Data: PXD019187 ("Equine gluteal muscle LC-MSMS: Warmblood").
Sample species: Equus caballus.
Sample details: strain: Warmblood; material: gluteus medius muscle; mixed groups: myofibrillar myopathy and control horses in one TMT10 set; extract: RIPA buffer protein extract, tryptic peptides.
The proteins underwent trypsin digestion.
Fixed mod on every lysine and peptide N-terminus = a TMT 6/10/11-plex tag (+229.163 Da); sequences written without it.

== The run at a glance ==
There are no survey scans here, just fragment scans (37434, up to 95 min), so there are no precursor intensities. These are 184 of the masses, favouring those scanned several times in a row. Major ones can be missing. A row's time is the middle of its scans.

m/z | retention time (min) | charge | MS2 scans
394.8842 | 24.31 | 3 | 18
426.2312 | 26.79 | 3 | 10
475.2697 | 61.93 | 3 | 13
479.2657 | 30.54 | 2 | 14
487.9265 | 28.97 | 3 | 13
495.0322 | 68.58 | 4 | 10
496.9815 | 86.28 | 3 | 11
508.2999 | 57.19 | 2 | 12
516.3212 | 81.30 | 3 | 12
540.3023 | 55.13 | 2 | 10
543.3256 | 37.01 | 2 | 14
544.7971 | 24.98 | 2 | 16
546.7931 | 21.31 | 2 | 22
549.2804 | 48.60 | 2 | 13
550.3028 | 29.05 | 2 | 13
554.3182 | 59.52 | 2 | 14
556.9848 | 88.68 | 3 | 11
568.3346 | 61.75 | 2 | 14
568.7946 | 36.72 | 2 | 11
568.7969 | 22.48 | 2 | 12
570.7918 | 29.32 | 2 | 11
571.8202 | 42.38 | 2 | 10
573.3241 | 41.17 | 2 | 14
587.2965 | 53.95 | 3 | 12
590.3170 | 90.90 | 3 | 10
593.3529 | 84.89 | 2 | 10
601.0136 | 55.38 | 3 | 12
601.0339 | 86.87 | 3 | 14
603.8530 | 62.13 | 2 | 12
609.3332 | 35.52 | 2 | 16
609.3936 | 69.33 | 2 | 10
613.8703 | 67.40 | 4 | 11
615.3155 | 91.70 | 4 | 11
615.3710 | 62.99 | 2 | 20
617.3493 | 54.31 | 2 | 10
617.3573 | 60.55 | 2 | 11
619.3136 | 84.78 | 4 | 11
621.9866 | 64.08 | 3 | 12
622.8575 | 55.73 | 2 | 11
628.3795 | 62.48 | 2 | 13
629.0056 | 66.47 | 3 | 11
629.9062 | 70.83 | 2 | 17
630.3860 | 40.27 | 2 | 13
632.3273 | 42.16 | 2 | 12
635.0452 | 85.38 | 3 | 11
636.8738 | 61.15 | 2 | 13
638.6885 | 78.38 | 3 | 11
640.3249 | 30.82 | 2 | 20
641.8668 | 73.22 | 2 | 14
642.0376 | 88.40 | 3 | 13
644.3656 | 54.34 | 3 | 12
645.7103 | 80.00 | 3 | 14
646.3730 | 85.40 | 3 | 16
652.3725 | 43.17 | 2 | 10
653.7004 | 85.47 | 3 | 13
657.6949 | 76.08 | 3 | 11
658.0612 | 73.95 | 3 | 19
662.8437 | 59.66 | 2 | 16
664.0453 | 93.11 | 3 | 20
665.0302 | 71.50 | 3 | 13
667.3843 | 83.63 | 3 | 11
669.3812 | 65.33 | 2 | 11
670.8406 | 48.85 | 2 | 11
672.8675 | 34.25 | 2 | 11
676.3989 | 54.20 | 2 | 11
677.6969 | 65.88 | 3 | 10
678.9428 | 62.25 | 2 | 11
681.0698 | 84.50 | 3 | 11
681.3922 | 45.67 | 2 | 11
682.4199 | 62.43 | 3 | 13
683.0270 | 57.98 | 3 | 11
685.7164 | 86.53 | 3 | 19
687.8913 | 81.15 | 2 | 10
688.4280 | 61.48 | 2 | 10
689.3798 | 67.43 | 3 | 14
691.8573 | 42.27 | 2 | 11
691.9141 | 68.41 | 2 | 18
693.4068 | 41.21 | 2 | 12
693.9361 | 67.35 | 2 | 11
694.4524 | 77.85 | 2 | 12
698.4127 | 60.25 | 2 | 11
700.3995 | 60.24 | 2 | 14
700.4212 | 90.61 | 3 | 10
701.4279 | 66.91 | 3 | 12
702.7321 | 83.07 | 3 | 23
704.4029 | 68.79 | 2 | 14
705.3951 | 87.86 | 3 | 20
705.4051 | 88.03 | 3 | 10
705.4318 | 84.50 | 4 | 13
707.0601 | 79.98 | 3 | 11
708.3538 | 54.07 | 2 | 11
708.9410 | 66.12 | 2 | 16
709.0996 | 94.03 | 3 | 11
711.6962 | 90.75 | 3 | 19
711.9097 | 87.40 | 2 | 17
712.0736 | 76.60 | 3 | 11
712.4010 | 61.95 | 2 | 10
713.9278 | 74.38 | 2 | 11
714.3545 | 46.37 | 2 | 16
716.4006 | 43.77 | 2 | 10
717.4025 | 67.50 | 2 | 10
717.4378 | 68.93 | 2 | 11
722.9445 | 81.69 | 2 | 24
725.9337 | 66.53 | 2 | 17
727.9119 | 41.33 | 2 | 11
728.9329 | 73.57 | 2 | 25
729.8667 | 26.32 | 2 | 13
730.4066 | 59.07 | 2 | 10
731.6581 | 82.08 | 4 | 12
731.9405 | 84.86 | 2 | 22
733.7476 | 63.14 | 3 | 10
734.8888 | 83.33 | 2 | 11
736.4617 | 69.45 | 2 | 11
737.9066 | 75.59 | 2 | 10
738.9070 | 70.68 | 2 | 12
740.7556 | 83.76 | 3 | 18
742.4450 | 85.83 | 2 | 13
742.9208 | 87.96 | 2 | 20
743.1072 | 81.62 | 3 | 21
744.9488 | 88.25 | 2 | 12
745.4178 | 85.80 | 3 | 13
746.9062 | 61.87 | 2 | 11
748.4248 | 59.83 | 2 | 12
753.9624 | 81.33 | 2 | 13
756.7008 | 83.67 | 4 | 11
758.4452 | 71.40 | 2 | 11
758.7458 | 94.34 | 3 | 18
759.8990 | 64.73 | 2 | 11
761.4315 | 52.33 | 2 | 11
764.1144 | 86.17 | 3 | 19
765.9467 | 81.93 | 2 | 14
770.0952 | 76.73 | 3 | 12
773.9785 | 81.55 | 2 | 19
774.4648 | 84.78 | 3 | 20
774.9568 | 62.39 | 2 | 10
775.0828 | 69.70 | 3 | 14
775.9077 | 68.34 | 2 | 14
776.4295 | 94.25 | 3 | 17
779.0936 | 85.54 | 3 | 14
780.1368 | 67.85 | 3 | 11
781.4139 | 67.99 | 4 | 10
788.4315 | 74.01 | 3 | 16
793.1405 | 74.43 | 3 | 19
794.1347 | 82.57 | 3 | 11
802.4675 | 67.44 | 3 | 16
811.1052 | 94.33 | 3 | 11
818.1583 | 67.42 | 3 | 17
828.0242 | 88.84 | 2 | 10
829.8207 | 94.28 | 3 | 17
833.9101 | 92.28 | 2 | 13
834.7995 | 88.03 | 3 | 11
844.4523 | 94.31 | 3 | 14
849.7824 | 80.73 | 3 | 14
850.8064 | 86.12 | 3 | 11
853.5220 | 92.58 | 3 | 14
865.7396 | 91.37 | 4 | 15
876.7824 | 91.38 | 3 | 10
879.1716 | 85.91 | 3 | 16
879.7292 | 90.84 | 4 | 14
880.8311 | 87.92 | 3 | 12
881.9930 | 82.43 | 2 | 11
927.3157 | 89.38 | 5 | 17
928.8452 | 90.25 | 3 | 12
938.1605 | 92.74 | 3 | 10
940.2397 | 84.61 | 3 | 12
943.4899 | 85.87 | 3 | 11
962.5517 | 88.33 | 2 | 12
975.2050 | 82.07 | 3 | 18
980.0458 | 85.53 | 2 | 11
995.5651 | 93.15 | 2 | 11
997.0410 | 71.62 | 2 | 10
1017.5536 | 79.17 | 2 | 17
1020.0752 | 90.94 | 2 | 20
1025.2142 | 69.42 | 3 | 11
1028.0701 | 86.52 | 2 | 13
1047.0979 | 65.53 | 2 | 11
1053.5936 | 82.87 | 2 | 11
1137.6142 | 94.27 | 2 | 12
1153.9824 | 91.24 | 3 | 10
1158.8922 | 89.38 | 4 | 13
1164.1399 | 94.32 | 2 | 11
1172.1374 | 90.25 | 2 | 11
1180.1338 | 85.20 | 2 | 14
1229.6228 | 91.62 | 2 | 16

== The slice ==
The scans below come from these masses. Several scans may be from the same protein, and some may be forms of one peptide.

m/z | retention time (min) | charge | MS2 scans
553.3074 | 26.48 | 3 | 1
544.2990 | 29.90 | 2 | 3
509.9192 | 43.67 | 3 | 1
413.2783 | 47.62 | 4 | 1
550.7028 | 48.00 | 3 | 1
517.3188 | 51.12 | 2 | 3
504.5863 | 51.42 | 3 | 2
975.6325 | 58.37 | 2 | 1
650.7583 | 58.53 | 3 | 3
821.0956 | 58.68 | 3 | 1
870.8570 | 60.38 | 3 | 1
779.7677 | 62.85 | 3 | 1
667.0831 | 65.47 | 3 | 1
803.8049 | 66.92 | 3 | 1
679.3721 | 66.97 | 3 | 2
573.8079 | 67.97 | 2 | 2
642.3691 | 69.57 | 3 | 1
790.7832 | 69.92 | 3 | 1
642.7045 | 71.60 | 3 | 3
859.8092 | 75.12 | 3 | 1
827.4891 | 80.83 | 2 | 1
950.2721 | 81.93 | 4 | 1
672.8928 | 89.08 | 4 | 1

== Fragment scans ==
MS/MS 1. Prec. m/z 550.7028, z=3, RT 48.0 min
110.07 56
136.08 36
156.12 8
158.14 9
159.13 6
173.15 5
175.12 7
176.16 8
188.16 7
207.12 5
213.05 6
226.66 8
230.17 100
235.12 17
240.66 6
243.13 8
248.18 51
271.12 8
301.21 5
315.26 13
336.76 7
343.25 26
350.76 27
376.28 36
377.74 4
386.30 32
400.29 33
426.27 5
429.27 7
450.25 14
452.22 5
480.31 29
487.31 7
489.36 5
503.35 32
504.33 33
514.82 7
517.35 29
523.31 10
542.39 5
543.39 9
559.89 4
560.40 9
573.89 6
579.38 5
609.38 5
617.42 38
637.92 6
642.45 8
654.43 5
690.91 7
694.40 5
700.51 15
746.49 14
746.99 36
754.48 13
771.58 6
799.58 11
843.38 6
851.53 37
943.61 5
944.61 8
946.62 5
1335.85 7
Match: LKVPHLQK [high]
Assignments: tag ion at 230.17, imm(H) at 110.07, y3 at 617.42, y5 at 851.53, y1 at 376.28, b3^2+ at 400.29, y2 at 504.33, b5^2+ at 517.35, b2^2+ at 350.76, b1 at 343.25, PH internal at 235.12, b2 at 700.51, a1 at 315.26, y4 at 754.48, b3 at 799.58, y2-NH3 at 487.31, b6^2+ at 573.89, b7^2+ at 637.92, a3 at 771.58, PH-CO internal at 207.12, y7^2+ at 654.43, y5^2+ at 426.27, y4^2+ at 377.74

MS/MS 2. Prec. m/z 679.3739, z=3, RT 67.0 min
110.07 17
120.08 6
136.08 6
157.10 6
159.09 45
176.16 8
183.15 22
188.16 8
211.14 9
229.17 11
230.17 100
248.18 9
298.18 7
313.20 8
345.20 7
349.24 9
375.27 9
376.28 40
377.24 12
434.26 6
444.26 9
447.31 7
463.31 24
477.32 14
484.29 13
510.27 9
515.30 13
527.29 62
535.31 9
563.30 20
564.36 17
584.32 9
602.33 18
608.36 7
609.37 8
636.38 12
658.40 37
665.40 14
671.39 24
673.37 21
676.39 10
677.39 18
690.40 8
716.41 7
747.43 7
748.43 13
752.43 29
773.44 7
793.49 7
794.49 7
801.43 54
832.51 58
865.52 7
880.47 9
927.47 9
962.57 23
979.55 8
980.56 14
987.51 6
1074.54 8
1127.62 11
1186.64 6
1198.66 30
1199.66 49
Match: DVASAQWSPLSTTSK [high]
Assignments: tag ion at 230.17, b6 at 801.43, imm(W) at 159.09, y1 at 376.28, y5 at 752.43, y2 at 463.31, y7 at 962.57, b5 at 673.37, b4 at 602.33, y3 at 564.36, y4 at 665.40, b3 at 515.30, b4-H2O at 584.32, b2 at 444.26, b8 at 1074.54, a6 at 773.44, SPL internal at 298.18, y6 at 865.52, b1 at 345.20, b7 at 987.51
Probably mixed in: FGELAMTK [z=2] - b2 at 434.26, y2 at 477.32, b3 at 563.30, y3 at 608.36, b4 at 676.39, b5 at 747.43

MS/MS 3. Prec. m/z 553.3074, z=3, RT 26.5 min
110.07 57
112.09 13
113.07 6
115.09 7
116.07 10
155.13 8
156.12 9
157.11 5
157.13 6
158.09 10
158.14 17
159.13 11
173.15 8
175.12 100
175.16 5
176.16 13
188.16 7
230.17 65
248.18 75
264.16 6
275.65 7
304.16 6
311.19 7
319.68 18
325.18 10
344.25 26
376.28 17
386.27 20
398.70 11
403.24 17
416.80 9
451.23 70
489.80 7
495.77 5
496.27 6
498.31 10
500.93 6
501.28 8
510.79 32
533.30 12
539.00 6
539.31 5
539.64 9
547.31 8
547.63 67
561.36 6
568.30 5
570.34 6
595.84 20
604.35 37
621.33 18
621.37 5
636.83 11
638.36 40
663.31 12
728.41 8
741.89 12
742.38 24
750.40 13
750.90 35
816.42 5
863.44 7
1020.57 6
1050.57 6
Match: RHDKPDFER [high]
Assignments: y1 at 175.12, y3 at 451.23, precursor-NH3^3+ at 547.63, tag ion at 230.17, imm(H) at 110.07, b3 at 638.36, b6^2+ at 604.35, y6^2+ at 510.79, b6-NH3^2+ at 595.84, b1 at 386.27, b3^2+ at 319.68, b3-NH3 at 621.33, imm(R-NH3) at 112.09, y5 at 663.31, y8^2+ at 636.83, y1-NH3 at 158.09, b4^2+ at 498.31, precursor-H2O^3+ at 547.31, b4-NH3^2+ at 489.80, DKP internal at 570.34, y6 at 1020.57, y2 at 304.16, y7^2+ at 568.30, y1-H2O at 157.11

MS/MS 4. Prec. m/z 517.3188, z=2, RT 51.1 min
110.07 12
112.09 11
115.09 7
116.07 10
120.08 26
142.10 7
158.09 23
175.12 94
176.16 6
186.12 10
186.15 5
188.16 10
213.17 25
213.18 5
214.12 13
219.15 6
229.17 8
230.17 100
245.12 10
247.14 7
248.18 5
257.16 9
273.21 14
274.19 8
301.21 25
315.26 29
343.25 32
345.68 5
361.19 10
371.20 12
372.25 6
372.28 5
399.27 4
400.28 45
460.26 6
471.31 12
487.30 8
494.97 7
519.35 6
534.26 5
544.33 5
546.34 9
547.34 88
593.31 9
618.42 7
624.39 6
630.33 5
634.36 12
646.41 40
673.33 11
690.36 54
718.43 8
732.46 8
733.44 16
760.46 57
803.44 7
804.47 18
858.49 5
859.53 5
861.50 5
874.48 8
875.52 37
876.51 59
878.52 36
Match: AVFVNVR [high]
Assignments: tag ion at 230.17, y1 at 175.12, b3 at 547.34, b5 at 760.46, b2 at 400.28, b4 at 646.41, imm(F) at 120.08, b1 at 301.21, y1-NH3 at 158.09, y6 at 733.44, a1 at 273.21, VN internal at 214.12, y3-NH3 at 371.20, y5 at 634.36, imm(R-NH3) at 112.09, VN-CO internal at 186.12, FVN internal at 361.19, y2-NH3 at 257.16, y2 at 274.19, a5 at 732.46, y4 at 487.30, a4 at 618.42, VF internal at 247.14, a3 at 519.35, VFVN internal at 460.26, VF-CO internal at 219.15, a2 at 372.28

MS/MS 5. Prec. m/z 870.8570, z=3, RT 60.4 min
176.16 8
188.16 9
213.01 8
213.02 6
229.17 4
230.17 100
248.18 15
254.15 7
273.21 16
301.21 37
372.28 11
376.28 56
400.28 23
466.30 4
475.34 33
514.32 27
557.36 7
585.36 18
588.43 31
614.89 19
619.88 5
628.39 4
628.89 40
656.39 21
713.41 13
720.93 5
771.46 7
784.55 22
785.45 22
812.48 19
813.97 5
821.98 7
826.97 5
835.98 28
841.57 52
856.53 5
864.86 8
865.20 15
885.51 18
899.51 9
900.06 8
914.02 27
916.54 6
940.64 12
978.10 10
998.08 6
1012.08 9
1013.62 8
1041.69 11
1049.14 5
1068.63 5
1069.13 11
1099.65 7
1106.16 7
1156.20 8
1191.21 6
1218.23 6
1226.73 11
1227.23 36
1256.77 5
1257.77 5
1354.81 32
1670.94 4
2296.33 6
Match: AVNAAGVSKPSETVGPVIVK [high]
Assignments: tag ion at 230.17, y1 at 376.28, y6 at 841.57, b9^2+ at 628.89, b1 at 301.21, y2 at 475.34, y11 at 1354.81, y3 at 588.43, b13^2+ at 835.98, b3 at 514.32, b15^2+ at 914.02, b2 at 400.28, y5 at 784.55, b12^2+ at 785.45, b5 at 656.39, b7 at 812.48, b14^2+ at 885.51, b4 at 585.36, a1 at 273.21, precursor-NH3^3+ at 865.20, b6 at 713.41, y7 at 940.64, y8 at 1041.69, b18^2+ isotope at 1069.13, a2 at 372.28, y15^2+ at 978.10, b17^2+ at 1012.08, b8 at 899.51, y16^2+ at 1013.62, y13^2+ at 900.06, precursor-H2O^3+ at 864.86, y18^2+ at 1106.16, a4 at 557.36, VGP internal at 254.15, y10 at 1257.77, b18^2+ at 1068.63, b11^2+ at 720.93, b9 at 1256.77, b9-H2O^2+ at 619.88, b13-H2O^2+ at 826.97, y17^2+ at 1049.14, a5 at 628.39, b13 at 1670.94

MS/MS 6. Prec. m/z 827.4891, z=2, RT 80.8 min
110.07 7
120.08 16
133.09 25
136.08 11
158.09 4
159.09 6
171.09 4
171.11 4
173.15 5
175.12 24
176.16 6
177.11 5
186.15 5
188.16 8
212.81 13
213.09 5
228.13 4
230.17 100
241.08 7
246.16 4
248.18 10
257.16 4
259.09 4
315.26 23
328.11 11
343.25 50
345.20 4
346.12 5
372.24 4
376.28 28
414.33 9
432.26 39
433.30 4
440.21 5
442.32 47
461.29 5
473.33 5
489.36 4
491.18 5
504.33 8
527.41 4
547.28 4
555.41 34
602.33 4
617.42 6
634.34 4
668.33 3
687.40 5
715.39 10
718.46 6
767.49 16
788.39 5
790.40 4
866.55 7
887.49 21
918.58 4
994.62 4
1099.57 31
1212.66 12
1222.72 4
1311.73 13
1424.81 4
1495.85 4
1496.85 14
Match: LVLPDVQLDASVR [high]
Assignments: tag ion at 230.17, b1 at 343.25, b2 at 442.32, y4 at 432.26, b3 at 555.41, y10 at 1099.57, y1 at 175.12, a1 at 315.26, y8 at 887.49, b5 at 767.49, y12 at 1311.73, y11 at 1212.66, a2 at 414.33, b6 at 866.55, PD internal at 213.09, PDVQ internal at 440.21, y2-NH3 at 257.16, a3 at 527.41, b7 at 994.62, VQ internal at 228.13, y1-NH3 at 158.09, b9 at 1222.72, y5 at 547.28, PDVQLD internal at 668.33

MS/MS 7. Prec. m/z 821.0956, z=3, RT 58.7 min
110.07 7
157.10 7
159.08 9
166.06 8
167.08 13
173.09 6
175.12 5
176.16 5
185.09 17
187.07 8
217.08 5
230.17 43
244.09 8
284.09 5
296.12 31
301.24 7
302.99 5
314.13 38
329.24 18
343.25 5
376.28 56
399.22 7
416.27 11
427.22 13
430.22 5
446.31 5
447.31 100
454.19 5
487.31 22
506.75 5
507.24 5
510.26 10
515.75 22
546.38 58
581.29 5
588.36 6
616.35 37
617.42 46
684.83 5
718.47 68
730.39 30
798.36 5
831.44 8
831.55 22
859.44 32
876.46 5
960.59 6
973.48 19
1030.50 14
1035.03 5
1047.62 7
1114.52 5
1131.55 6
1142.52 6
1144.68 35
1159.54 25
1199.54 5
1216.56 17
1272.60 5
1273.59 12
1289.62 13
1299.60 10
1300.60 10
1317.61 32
Match: VSAENENGEGTPSEITAVAK [high]
Assignments: y2 at 447.31, y5 at 718.47, y3 at 546.38, y1 at 376.28, y4 at 617.42, tag ion at 230.17, PSE internal at 314.13, b4 at 616.35, y9 at 1144.68, b11 at 1317.61, b6 at 859.44, PSE-H2O internal at 296.12, b5 at 730.39, b9 at 1159.54, b3 at 487.31, y6 at 831.55, b7 at 973.48, b1 at 329.24, b10 at 1216.56, PS internal at 185.09, b8 at 1030.50, PS-H2O internal at 167.08, a11 at 1289.62, PSEI internal at 427.22, b2 at 416.27, b11-H2O isotope at 1300.60, b11-H2O at 1299.60, SA internal at 159.08, EN internal at 244.09, GE internal at 187.07, a6 at 831.44, PS-CO internal at 157.10, a1 at 301.24, y8 at 1047.62, y7 at 960.59, a4 at 588.36, a9 at 1131.55, TA internal at 173.09, b9-NH3 at 1142.52, b10-NH3 at 1199.54, SE internal at 217.08

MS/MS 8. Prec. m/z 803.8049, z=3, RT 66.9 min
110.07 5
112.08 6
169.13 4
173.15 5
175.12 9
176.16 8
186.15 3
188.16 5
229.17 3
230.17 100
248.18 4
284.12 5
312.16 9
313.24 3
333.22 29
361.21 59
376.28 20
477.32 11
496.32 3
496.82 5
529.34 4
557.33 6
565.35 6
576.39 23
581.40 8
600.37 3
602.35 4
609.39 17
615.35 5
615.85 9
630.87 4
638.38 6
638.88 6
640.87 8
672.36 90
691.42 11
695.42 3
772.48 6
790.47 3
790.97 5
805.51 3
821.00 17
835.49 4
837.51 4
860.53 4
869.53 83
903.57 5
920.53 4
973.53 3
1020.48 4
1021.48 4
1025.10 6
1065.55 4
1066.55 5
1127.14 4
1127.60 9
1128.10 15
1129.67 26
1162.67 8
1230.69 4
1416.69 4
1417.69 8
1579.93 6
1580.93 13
Match: MPVDPPGKPEVIDVTK [high]
Assignments: tag ion at 230.17, b4 at 672.36, y12^2+ at 869.53, b1 at 361.21, a1 at 333.22, y8 at 1129.67, y3 at 576.39, y1 at 376.28, PPGK internal at 609.39, y11^2+ at 821.00, y2 at 477.32, y4 at 691.42, PVD internal at 312.16, b8^2+ at 640.87, b3 at 557.33, y15^2+ at 1025.10, y10^2+ at 772.48, y6 at 903.57, y12-H2O^2+ at 860.53, PPGKPE internal at 835.49, a3 at 529.34, PGKPEV internal at 837.51

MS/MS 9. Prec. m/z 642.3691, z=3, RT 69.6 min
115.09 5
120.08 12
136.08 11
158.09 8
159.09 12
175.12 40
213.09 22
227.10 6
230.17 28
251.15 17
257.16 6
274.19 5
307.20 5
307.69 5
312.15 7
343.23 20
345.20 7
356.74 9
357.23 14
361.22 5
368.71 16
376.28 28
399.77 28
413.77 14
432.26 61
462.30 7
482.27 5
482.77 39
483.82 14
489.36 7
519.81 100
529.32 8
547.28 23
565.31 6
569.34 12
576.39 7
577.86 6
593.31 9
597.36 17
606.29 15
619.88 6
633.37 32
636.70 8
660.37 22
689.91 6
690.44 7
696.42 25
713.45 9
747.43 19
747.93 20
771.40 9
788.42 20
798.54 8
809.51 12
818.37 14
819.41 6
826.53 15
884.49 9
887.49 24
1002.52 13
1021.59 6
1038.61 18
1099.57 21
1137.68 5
Relative to scan 6, the neutral mass is about 271.12 Da heavier. Recurring here: scan 6's y1, y4, y5, y8 and y10. Moved by the same mass: scan 6's b2 to 713.45 (b4 here), b3 to 826.53 (b5 here), b5 to 1038.61 (b7 here), b6 to 1137.68 (b8 here).
Match: DRLVLPDVQLDASVR [high]
Assignments: b7^2+ at 519.81, y4 at 432.26, y1 at 175.12, b9^2+ at 633.37, tag ion at 230.17, b4-NH3 at 696.42, y8 at 887.49, y5 at 547.28, PD internal at 213.09, y6 at 660.37, y10 at 1099.57, b11^2+ isotope at 747.93, y7 at 788.42, b11^2+ at 747.43, b7 at 1038.61, b2^2+ at 251.15, b3-NH3 at 597.36, b5 at 826.53, b4^2+ at 357.23, b5^2+ at 413.77, y9 at 1002.52, b5-NH3 at 809.51, b8^2+ at 569.34, b4 at 713.45, y7-NH3 at 771.40, a5 at 798.54, precursor-NH3^3+ at 636.70, y1-NH3 at 158.09, b1 at 345.20, PDV internal at 312.15, b6^2+ at 462.30, y2-NH3 at 257.16, b10^2+ at 689.91, b7-NH3 at 1021.59, y3 at 361.22, b3^2+ at 307.69, y2 at 274.19, b8 at 1137.68

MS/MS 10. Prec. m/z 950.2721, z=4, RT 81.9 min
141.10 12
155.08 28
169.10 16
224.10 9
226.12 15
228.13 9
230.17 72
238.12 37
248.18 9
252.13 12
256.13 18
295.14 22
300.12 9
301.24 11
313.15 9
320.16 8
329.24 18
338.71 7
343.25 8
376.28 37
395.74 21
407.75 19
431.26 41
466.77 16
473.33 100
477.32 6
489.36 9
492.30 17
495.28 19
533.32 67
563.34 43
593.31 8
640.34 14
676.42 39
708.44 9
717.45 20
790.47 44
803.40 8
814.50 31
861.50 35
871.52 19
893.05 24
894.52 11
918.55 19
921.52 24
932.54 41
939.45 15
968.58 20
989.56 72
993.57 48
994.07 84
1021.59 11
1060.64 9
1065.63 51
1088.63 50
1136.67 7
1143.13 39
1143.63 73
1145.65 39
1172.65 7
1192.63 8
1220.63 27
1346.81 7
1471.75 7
Match: VYAINAAGVGPASLPSDPVTARDPIAPPGPPFPK [high]
Assignments: y2 at 473.33, y17^2+ isotope at 994.07, y20^2+ isotope at 1143.63, tag ion at 230.17, b8 at 989.56, y8^2+ at 533.32, y8 at 1065.63, b9 at 1088.63, y17^2+ at 993.57, b5 at 790.47, b3 at 563.34, b7 at 932.54, b10 at 1145.65, b4 at 676.42, y20^2+ at 1143.13, PAS-H2O internal at 238.12, y1 at 376.28, b6 at 861.50, y5 at 814.50, GP internal at 155.08, y7 at 968.58, y4 at 717.45, y6 at 871.52, y5^2+ at 407.75, b1 at 329.24, PAS internal at 256.13, b2 at 492.30, PA internal at 169.10, GPA internal at 226.12, PVTARD internal at 640.34, PA-CO internal at 141.10, PPG internal at 252.13, a1 at 301.24, a9 at 1060.64, IN internal at 228.13, PSD internal at 300.12, GPAS internal at 313.15, PPGPPF internal at 593.31, y9 at 1136.67, y11 at 1346.81

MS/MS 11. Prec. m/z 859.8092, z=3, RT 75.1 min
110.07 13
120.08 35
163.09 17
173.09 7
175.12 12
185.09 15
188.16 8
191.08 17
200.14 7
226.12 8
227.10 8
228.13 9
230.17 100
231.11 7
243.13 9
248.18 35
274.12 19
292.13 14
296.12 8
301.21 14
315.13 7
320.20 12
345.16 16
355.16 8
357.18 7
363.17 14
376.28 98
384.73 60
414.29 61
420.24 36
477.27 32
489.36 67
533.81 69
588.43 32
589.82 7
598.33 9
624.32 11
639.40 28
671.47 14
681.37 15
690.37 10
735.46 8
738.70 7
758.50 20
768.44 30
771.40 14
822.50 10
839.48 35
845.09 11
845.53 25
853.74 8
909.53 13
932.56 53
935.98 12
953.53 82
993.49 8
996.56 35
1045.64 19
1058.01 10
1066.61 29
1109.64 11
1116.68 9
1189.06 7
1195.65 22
Match: ALPQEANIETTAISSSM[Oxidation]VIK [high]
Assignments: tag ion at 230.17, y1 at 376.28, b7 at 953.53, y2 at 489.36, b2 at 414.29, y7-CH4SO at 932.56, y7 at 996.56, b6 at 839.48, y3 at 588.43, b5 at 768.44, b8 at 1066.61, b4 at 639.40, y6-CH4SO at 845.53, b9 at 1195.65, y5-CH4SO at 758.50, y8-CH4SO at 1045.64, y4-CH4SO at 671.47, b1 at 301.21, y6 at 909.53, y8 at 1109.64, y5 at 822.50, y9-CH4SO at 1116.68, PQE internal at 355.16, y4 at 735.46, EAN internal at 315.13, NIE internal at 357.18

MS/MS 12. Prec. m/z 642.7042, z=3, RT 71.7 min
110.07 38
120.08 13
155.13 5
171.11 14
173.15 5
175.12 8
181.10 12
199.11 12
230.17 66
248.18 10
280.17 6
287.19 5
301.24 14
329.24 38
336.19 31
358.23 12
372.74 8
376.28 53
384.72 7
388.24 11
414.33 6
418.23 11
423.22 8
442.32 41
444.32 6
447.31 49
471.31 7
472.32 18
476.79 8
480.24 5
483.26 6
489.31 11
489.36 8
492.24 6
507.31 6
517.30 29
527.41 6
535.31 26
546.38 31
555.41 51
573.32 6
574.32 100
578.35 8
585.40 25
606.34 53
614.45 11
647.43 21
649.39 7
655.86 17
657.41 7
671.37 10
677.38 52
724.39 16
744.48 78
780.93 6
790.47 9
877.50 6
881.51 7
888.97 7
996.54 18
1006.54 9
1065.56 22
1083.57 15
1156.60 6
Match: MGVGPPLDSVPTVAK [high]
Assignments: b4 at 574.32, y5 at 744.48, tag ion at 230.17, y1 at 376.28, y2 at 447.31, y3 at 546.38, b3 at 517.30, b9-H2O at 1065.56, y4 at 647.43, b8 at 996.54, b9 at 1083.57, b2 at 418.23, a3 at 489.31, b5 at 671.37, PPLD internal at 423.22, y5^2+ at 372.74, b7 at 881.51

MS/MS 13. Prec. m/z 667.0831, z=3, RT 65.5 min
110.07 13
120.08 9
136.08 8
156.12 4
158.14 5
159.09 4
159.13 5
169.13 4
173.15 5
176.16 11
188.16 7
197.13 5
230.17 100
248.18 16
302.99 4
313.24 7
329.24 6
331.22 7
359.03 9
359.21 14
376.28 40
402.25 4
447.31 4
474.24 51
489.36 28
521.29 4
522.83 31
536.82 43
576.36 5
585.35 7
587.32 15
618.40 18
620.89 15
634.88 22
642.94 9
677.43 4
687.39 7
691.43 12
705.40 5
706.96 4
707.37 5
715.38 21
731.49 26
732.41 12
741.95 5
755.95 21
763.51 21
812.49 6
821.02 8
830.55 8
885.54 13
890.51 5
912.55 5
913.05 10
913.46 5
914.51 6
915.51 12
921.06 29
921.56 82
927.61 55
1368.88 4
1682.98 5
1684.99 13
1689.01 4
Match: EDLQKPVLELK [high]
Assignments: tag ion at 230.17, y6 at 927.61, b2 at 474.24, b5^2+ at 536.82, y1 at 376.28, y2 at 489.36, y4 at 731.49, b7^2+ at 634.88, y9^2+ at 763.51, b9^2+ at 755.95, b4 at 715.38, y3 at 618.40, b3 at 587.32, b1 at 359.21, b8^2+ at 691.43, y7^2+ at 642.94, y5 at 830.55, y10^2+ at 821.02, a4 at 687.39, b6^2+ at 585.35, a1 at 331.22, b10^2+ at 812.49, PV internal at 197.13, PV-CO internal at 169.13, y8^2+ at 706.96

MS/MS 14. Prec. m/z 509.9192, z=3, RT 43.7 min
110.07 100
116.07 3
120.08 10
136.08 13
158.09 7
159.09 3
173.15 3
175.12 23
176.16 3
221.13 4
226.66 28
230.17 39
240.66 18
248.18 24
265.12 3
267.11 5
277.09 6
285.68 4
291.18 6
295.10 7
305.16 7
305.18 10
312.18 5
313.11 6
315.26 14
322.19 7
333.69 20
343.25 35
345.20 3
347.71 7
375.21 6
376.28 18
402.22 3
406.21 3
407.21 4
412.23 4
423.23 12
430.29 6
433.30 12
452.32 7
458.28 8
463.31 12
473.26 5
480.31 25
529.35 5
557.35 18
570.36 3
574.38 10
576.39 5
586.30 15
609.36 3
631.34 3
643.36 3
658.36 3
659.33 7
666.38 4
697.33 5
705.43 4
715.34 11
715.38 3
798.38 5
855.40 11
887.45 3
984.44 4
Match: LHEGM[Oxidation]EYTFR [high]
Assignments: imm(H) at 110.07, tag ion at 230.17, b1 at 343.25, b2 at 480.31, y1 at 175.12, b4^2+ at 333.69, b2^2+ at 240.66, y4 at 586.30, a1 at 315.26, imm(Y) at 136.08, y3 at 423.23, y7-CH4SO at 855.40, y5 at 715.34, b3^2+ at 305.18, imm(F) at 120.08, y1-NH3 at 158.09, y2 at 322.19, a2 at 452.32, y2-NH3 at 305.16, y6-CH4SO at 798.38, HE internal at 267.11, y5-H2O at 697.33, b5^2+ at 407.21, b4 at 666.38, y8-CH4SO at 984.44, b3 at 609.36, y3-NH3 at 406.21, YT internal at 265.12

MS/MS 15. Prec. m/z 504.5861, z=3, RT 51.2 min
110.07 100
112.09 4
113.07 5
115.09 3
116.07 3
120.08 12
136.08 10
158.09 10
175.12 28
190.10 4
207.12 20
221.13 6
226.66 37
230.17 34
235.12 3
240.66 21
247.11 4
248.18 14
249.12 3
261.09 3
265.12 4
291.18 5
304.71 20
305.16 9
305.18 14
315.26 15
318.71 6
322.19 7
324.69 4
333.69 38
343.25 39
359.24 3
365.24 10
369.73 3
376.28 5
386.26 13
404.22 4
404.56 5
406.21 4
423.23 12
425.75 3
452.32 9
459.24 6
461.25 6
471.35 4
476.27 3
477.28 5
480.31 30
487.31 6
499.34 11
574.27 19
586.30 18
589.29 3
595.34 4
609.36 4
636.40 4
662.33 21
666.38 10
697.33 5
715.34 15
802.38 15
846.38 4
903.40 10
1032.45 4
Relative to scan 14, the neutral mass is about 16.00 Da lighter. Shared peaks include that scan's b3^2+, b4, b4^2+, y1, y2, y3, y4 and y5.
Match: LHEGMEYTFR [high]
Assignments: imm(H) at 110.07, b1 at 343.25, b4^2+ at 333.69, tag ion at 230.17, b2 at 480.31, y1 at 175.12, b2^2+ at 240.66, y4 at 586.30, a1 at 315.26, y5 at 715.34, b3^2+ at 305.18, imm(F) at 120.08, y3 at 423.23, imm(Y) at 136.08, y7 at 903.40, y1-NH3 at 158.09, b4 at 666.38, y2-NH3 at 305.16, a2 at 452.32, y2 at 322.19, TF-CO internal at 221.13, y5-H2O at 697.33, y6 at 846.38, b3 at 609.36, YT internal at 265.12, y3-NH3 at 406.21, b4-H2O^2+ at 324.69, imm(R-NH3) at 112.09, y8 at 1032.45, YT-H2O internal at 247.11, TF internal at 249.12, ME internal at 261.09

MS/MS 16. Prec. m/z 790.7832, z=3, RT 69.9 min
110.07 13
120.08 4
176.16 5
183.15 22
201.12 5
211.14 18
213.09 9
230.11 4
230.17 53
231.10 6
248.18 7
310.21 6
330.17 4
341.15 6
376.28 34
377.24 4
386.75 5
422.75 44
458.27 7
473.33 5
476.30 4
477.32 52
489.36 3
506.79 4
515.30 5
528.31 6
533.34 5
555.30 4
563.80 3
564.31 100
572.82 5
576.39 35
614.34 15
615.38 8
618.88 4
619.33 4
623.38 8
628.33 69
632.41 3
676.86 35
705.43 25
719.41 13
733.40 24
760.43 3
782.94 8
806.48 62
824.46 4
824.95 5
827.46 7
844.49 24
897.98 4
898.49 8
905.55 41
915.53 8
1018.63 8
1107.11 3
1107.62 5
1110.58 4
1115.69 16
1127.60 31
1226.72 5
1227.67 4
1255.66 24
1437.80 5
Match: FRVPDAPDQPIVTEVTK [high]
Assignments: b8^2+ at 564.31, b9^2+ at 628.33, y5 at 806.48, tag ion at 230.17, y2 at 477.32, b5^2+ at 422.75, y6 at 905.55, y3 at 576.39, b10^2+ at 676.86, y1 at 376.28, b8 at 1127.60, y4 at 705.43, b11^2+ at 733.40, b5 at 844.49, b9 at 1255.66, PI-CO internal at 183.15, PI internal at 211.14, y8 at 1115.69, y11-H2O^2+ at 719.41, PD internal at 213.09, y7 at 1018.63, b6-NH3 at 898.49, b3-NH3 at 615.38, b6 at 915.53, b12^2+ at 782.94, b5-NH3 at 827.46, b6^2+ at 458.27, TE internal at 231.10, PDQ internal at 341.15, PIV internal at 310.21, y9-NH3 at 1226.72, b2 at 533.34, VT internal at 201.12, y11-H2O at 1437.80, b13-NH3^2+ at 824.95, VTE internal at 330.17, b7^2+ at 506.79, b13-H2O^2+ at 824.46, b8-H2O^2+ at 555.30, b14^2+ at 897.98, b8-NH3 at 1110.58, b9-H2O^2+ at 619.33, b1 at 377.24, imm(F) at 120.08, a9 at 1227.67, b3 at 632.41

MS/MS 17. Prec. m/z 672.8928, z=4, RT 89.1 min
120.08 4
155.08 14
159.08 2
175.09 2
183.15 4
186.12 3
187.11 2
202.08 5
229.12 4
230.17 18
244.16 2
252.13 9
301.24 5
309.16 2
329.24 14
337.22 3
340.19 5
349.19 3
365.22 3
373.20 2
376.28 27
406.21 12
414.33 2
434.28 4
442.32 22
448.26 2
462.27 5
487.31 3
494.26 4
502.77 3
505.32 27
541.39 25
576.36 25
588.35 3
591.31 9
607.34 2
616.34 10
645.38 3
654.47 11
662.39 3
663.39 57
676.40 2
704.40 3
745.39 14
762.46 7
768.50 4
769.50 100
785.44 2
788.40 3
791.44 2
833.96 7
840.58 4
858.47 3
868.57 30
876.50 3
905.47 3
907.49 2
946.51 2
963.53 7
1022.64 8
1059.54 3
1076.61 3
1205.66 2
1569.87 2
Match: VIVLDVPGPPGPIEISNVSAEK [high]
Assignments: b5 at 769.50, y4 at 663.39, b6 at 868.57, y1 at 376.28, y2 at 505.32, y3 at 576.36, b3 at 541.39, b2 at 442.32, tag ion at 230.17, b1 at 329.24, PG internal at 155.08, PGPPG internal at 406.21, b4 at 654.47, PGP internal at 252.13, PPGPIE internal at 591.31, b8 at 1022.64, y7 at 963.53, y14^2+ at 833.96, y5 at 762.46, SN internal at 202.08, PPGPI internal at 462.27, PIE internal at 340.19, a1 at 301.24, LD internal at 229.12, PGPIE internal at 494.26, a6 at 840.58, y6 at 876.50, y2-H2O at 487.31, y4-H2O at 645.38, PGPI internal at 365.22, PGPP internal at 349.19, y8 at 1076.61, y13 at 1569.87, SA internal at 159.08, VS internal at 187.11, y9 at 1205.66, y7-NH3 at 946.51, y13^2+ at 785.44, GPPG internal at 309.16, y2-H2O^2+ at 244.16, a2 at 414.33, PGPIEI internal at 607.34

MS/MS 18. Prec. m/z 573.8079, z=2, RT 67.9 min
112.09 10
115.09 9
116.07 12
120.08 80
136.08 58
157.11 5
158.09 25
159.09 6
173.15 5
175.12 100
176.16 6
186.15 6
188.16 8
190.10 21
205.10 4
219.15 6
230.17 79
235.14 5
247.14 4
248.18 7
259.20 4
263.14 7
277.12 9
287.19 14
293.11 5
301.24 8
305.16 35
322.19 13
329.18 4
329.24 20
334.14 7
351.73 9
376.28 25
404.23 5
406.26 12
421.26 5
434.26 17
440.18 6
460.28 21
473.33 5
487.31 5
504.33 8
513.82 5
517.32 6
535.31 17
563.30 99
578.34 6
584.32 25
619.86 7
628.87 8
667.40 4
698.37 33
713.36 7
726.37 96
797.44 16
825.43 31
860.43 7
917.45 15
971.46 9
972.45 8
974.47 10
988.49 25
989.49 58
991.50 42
Match: GFEYVFR [high]
Assignments: y1 at 175.12, b3 at 563.30, b4 at 726.37, imm(F) at 120.08, tag ion at 230.17, imm(Y) at 136.08, y2-NH3 at 305.16, a4 at 698.37, b5 at 825.43, y4 at 584.32, y1-NH3 at 158.09, b2 at 434.26, a3 at 535.31, a5 at 797.44, b1 at 287.19, y2 at 322.19, a2 at 406.26, imm(R-NH3) at 112.09, FE internal at 277.12, y6 at 860.43, y5 at 713.36, YV internal at 263.14, FEY internal at 440.18, VF-CO internal at 219.15, YV-CO internal at 235.14, EY internal at 293.11, y3-NH3 at 404.23, y3 at 421.26, y1-H2O at 157.11, a1 at 259.20, VF internal at 247.14

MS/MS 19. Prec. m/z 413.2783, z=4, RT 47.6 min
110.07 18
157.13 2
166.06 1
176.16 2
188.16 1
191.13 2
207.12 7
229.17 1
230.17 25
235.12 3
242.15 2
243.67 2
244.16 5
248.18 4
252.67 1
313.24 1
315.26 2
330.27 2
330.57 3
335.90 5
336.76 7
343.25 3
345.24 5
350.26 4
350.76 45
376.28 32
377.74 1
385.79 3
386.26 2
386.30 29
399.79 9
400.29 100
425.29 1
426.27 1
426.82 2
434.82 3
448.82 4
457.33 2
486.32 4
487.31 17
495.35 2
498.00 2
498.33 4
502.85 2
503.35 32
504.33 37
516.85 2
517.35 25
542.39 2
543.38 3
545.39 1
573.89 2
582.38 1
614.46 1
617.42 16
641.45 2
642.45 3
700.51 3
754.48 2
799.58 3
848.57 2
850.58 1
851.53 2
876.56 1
Same neutral mass as scan 1, in a different charge state and at about the same time. Shared peaks include that scan's b6^2+, y1, y2, y3, y4, y4^2+, y5 and y5^2+.
Match: LKVPHLQK [high]
Assignments: b3^2+ at 400.29, b2^2+ at 350.76, y2 at 504.33, y1 at 376.28, tag ion at 230.17, b5^2+ at 517.35, imm(H) at 110.07, y2-NH3 at 487.31, y3 at 617.42, PH-CO internal at 207.12, y2-NH3^2+ at 244.16, b5^3+ at 345.24, b4^2+ at 448.82, y2-H2O at 486.32, b3 at 799.58, PH internal at 235.12, b1 at 343.25, b2 at 700.51, y4 at 754.48, b6^2+ at 573.89, y5 at 851.53, a1 at 315.26, KV internal at 457.33, LQ internal at 242.15, y2^2+ at 252.67, y4^2+ at 377.74, y5^2+ at 426.27

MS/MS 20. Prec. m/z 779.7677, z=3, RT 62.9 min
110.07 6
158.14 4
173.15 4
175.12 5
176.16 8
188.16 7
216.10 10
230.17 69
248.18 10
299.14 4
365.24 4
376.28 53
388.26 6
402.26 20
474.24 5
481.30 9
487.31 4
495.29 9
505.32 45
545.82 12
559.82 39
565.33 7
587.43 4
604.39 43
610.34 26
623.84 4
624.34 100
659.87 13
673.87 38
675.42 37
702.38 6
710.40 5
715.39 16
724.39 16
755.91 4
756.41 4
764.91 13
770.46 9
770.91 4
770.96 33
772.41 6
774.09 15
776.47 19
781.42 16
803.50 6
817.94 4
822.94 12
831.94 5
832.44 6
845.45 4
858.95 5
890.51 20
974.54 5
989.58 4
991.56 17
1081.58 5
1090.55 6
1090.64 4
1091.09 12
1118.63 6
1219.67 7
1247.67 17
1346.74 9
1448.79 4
Match: KSEWEEVTNTAVEK [high]
Assignments: b6^2+ at 624.34, tag ion at 230.17, y1 at 376.28, y2 at 505.32, y3 at 604.39, b5^2+ at 559.82, b7^2+ at 673.87, y4 at 675.42, y9^2+ at 610.34, b3^2+ at 402.26, y6 at 890.51, y5 at 776.47, y7 at 991.56, b6 at 1247.67, b8-H2O^2+ at 715.39, b9^2+ at 781.42, b8^2+ at 724.39, precursor-NH3^3+ at 774.09, y8^2+ at 545.82, b10-H2O^2+ at 822.94, TN internal at 216.10, b4^2+ at 495.29, b7 at 1346.74, y9 at 1219.67, b3 at 803.50, b5 at 1118.63, b9-H2O^2+ at 772.41, b10^2+ isotope at 832.44, b11-NH3^2+ at 858.95, y7-NH3 at 974.54, b10^2+ at 831.94, y2-H2O at 487.31, b1 at 587.43, y8 at 1090.64, b4 at 989.58

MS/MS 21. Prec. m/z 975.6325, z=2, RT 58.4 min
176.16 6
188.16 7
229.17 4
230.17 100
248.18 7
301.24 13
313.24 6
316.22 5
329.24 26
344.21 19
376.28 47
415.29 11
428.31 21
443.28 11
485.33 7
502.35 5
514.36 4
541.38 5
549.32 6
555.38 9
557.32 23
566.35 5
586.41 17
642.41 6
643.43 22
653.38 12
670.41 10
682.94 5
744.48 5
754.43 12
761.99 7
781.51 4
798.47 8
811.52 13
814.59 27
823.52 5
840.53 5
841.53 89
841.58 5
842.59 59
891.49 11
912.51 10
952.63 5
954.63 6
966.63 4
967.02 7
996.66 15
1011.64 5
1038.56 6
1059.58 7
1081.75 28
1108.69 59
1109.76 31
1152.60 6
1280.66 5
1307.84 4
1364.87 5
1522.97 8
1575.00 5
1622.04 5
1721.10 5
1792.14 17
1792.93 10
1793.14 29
Match: VVGKPGIPTGPIK [high]
Assignments: tag ion at 230.17, y6 at 841.53, b4 at 842.59, y9 at 1108.69, y1 at 376.28, a4 at 814.59, b1 at 329.24, y4 at 643.43, b2 at 428.31, y3 at 586.41, b6 at 996.66, y12^2+ at 811.52, a1 at 301.24, GK internal at 415.29, b7^2+ at 555.38, y11 at 1522.97, y11^2+ at 761.99, b3 at 485.33, y7 at 954.63, y12 at 1622.04, b10 at 1364.87, b10^2+ at 682.94, y6-H2O at 823.52, y5 at 744.48, y8 at 1011.64, b12 at 1575.00, b9 at 1307.84, VGK internal at 514.36, precursor-H2O^2+ at 966.63

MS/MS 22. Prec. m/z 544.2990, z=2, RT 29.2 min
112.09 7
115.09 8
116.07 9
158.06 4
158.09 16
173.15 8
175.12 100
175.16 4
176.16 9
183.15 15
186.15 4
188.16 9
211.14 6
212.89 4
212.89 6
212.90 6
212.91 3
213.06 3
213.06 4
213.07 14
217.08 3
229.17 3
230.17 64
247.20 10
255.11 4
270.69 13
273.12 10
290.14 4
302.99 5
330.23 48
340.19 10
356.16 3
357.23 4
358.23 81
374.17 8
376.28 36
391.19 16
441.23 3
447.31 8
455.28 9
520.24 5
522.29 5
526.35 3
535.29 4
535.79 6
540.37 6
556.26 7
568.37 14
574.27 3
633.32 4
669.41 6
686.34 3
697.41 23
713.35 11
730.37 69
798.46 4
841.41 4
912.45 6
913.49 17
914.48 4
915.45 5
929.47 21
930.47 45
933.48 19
Match: QPIETDR [high]
Assignments: y1 at 175.12, b1 at 358.23, y6 at 730.37, tag ion at 230.17, a1 at 330.23, b4 at 697.41, b6 at 913.49, y3 at 391.19, y1-NH3 at 158.09, PI-CO internal at 183.15, b3 at 568.37, y6-NH3 at 713.35, PIE internal at 340.19, y2-NH3 at 273.12, b2 at 455.28, y3-NH3 at 374.17, PIETD internal at 556.26, imm(R-NH3) at 112.09, a3 at 540.37, PI internal at 211.14, precursor-NH3^2+ at 535.79, a4 at 669.41, y4 at 520.24, y2 at 290.14, b5 at 798.46, y5 at 633.32, precursor-H2O^2+ at 535.29, TD internal at 217.08, PIET internal at 441.23

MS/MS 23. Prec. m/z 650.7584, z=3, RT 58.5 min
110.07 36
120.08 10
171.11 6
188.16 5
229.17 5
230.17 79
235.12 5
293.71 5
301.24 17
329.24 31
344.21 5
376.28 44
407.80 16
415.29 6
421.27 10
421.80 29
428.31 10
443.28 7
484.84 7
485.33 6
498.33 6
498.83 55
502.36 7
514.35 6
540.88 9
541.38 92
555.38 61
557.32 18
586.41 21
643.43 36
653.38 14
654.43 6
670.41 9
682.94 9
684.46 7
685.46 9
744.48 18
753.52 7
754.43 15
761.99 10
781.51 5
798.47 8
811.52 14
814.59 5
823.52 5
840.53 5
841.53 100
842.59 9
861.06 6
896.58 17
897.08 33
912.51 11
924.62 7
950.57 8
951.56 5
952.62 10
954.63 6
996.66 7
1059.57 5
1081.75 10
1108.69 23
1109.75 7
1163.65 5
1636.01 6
Same neutral mass as scan 21, at another charge and at about the same time. Recurring here: that scan's y3, y4, y5, y6, y7, y9, y11^2+ and y12^2+.
Match: VVGKPGIPTGPIK [high]
Assignments: y6 at 841.53, tag ion at 230.17, b7^2+ at 555.38, b6^2+ at 498.83, y1 at 376.28, y4 at 643.43, b1 at 329.24, b4^2+ at 421.80, y9 at 1108.69, y3 at 586.41, y5 at 744.48, a1 at 301.24, y12^2+ at 811.52, y11^2+ at 761.99, b2 at 428.31, a7 at 1081.75, y6^2+ at 421.27, b10^2+ at 682.94, b4 at 842.59, b6 at 996.66, b7 at 1109.75, b9^2+ at 654.43, y7 at 954.63, GK internal at 415.29, GI internal at 171.11, b3 at 485.33, VGK internal at 514.35, y6-H2O at 823.52, a4 at 814.59, y3^2+ at 293.71

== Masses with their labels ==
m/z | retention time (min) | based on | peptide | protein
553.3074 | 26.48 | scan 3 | RHDKPDFER | TTN
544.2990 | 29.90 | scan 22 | QPIETDR | TTN
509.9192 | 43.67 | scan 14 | LHEGM[Oxidation]EYTFR | TTN
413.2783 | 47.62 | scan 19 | LKVPHLQK | TTN
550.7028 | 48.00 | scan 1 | LKVPHLQK | TTN
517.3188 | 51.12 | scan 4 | AVFVNVR | TTN
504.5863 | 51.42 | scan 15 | LHEGMEYTFR | TTN
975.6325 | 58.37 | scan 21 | VVGKPGIPTGPIK | TTN
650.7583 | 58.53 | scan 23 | VVGKPGIPTGPIK | TTN
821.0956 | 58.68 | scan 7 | VSAENENGEGTPSEITAVAK | TTN
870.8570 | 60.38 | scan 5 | AVNAAGVSKPSETVGPVIVK | TTN
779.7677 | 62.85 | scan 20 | KSEWEEVTNTAVEK | TTN
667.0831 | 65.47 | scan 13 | EDLQKPVLELK | TTN
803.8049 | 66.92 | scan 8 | MPVDPPGKPEVIDVTK | TTN
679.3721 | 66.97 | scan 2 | DVASAQWSPLSTTSK | TTN
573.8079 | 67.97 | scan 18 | GFEYVFR | TTN
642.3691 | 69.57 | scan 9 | DRLVLPDVQLDASVR | TTN
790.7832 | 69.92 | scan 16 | FRVPDAPDQPIVTEVTK | TTN
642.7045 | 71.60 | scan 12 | MGVGPPLDSVPTVAK | TTN
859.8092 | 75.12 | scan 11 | ALPQEANIETTAISSSM[Oxidation]VIK | TTN
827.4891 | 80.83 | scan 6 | LVLPDVQLDASVR | TTN
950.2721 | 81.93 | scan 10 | VYAINAAGVGPASLPSDPVTARDPIAPPGPPFPK | TTN
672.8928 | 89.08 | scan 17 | VIVLDVPGPPGPIEISNVSAEK | TTN

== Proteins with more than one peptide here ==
- Scans 1, 2, 3, 4, 5, 6, 7, 8, 9, 10, 11, 12, 13, 14, 15, 16, 17, 18, 19, 20, 21, 22 and 23: 20 peptides of Titin (TTN, A0A5F5PKC5). These scans cover residues 16135-16141, 16225-16233, 16433-16446, 16983-17002, 17285-17318, 17407-17421, 17454-17473, 17899-17915, 18240-18254, 18553-18567, 18574-18588, 19086-19096, 19578-19584, 20078-20093, 20845-20864, 20962-20974, 21030-21039 and 21357-21378 of its 34359 residues.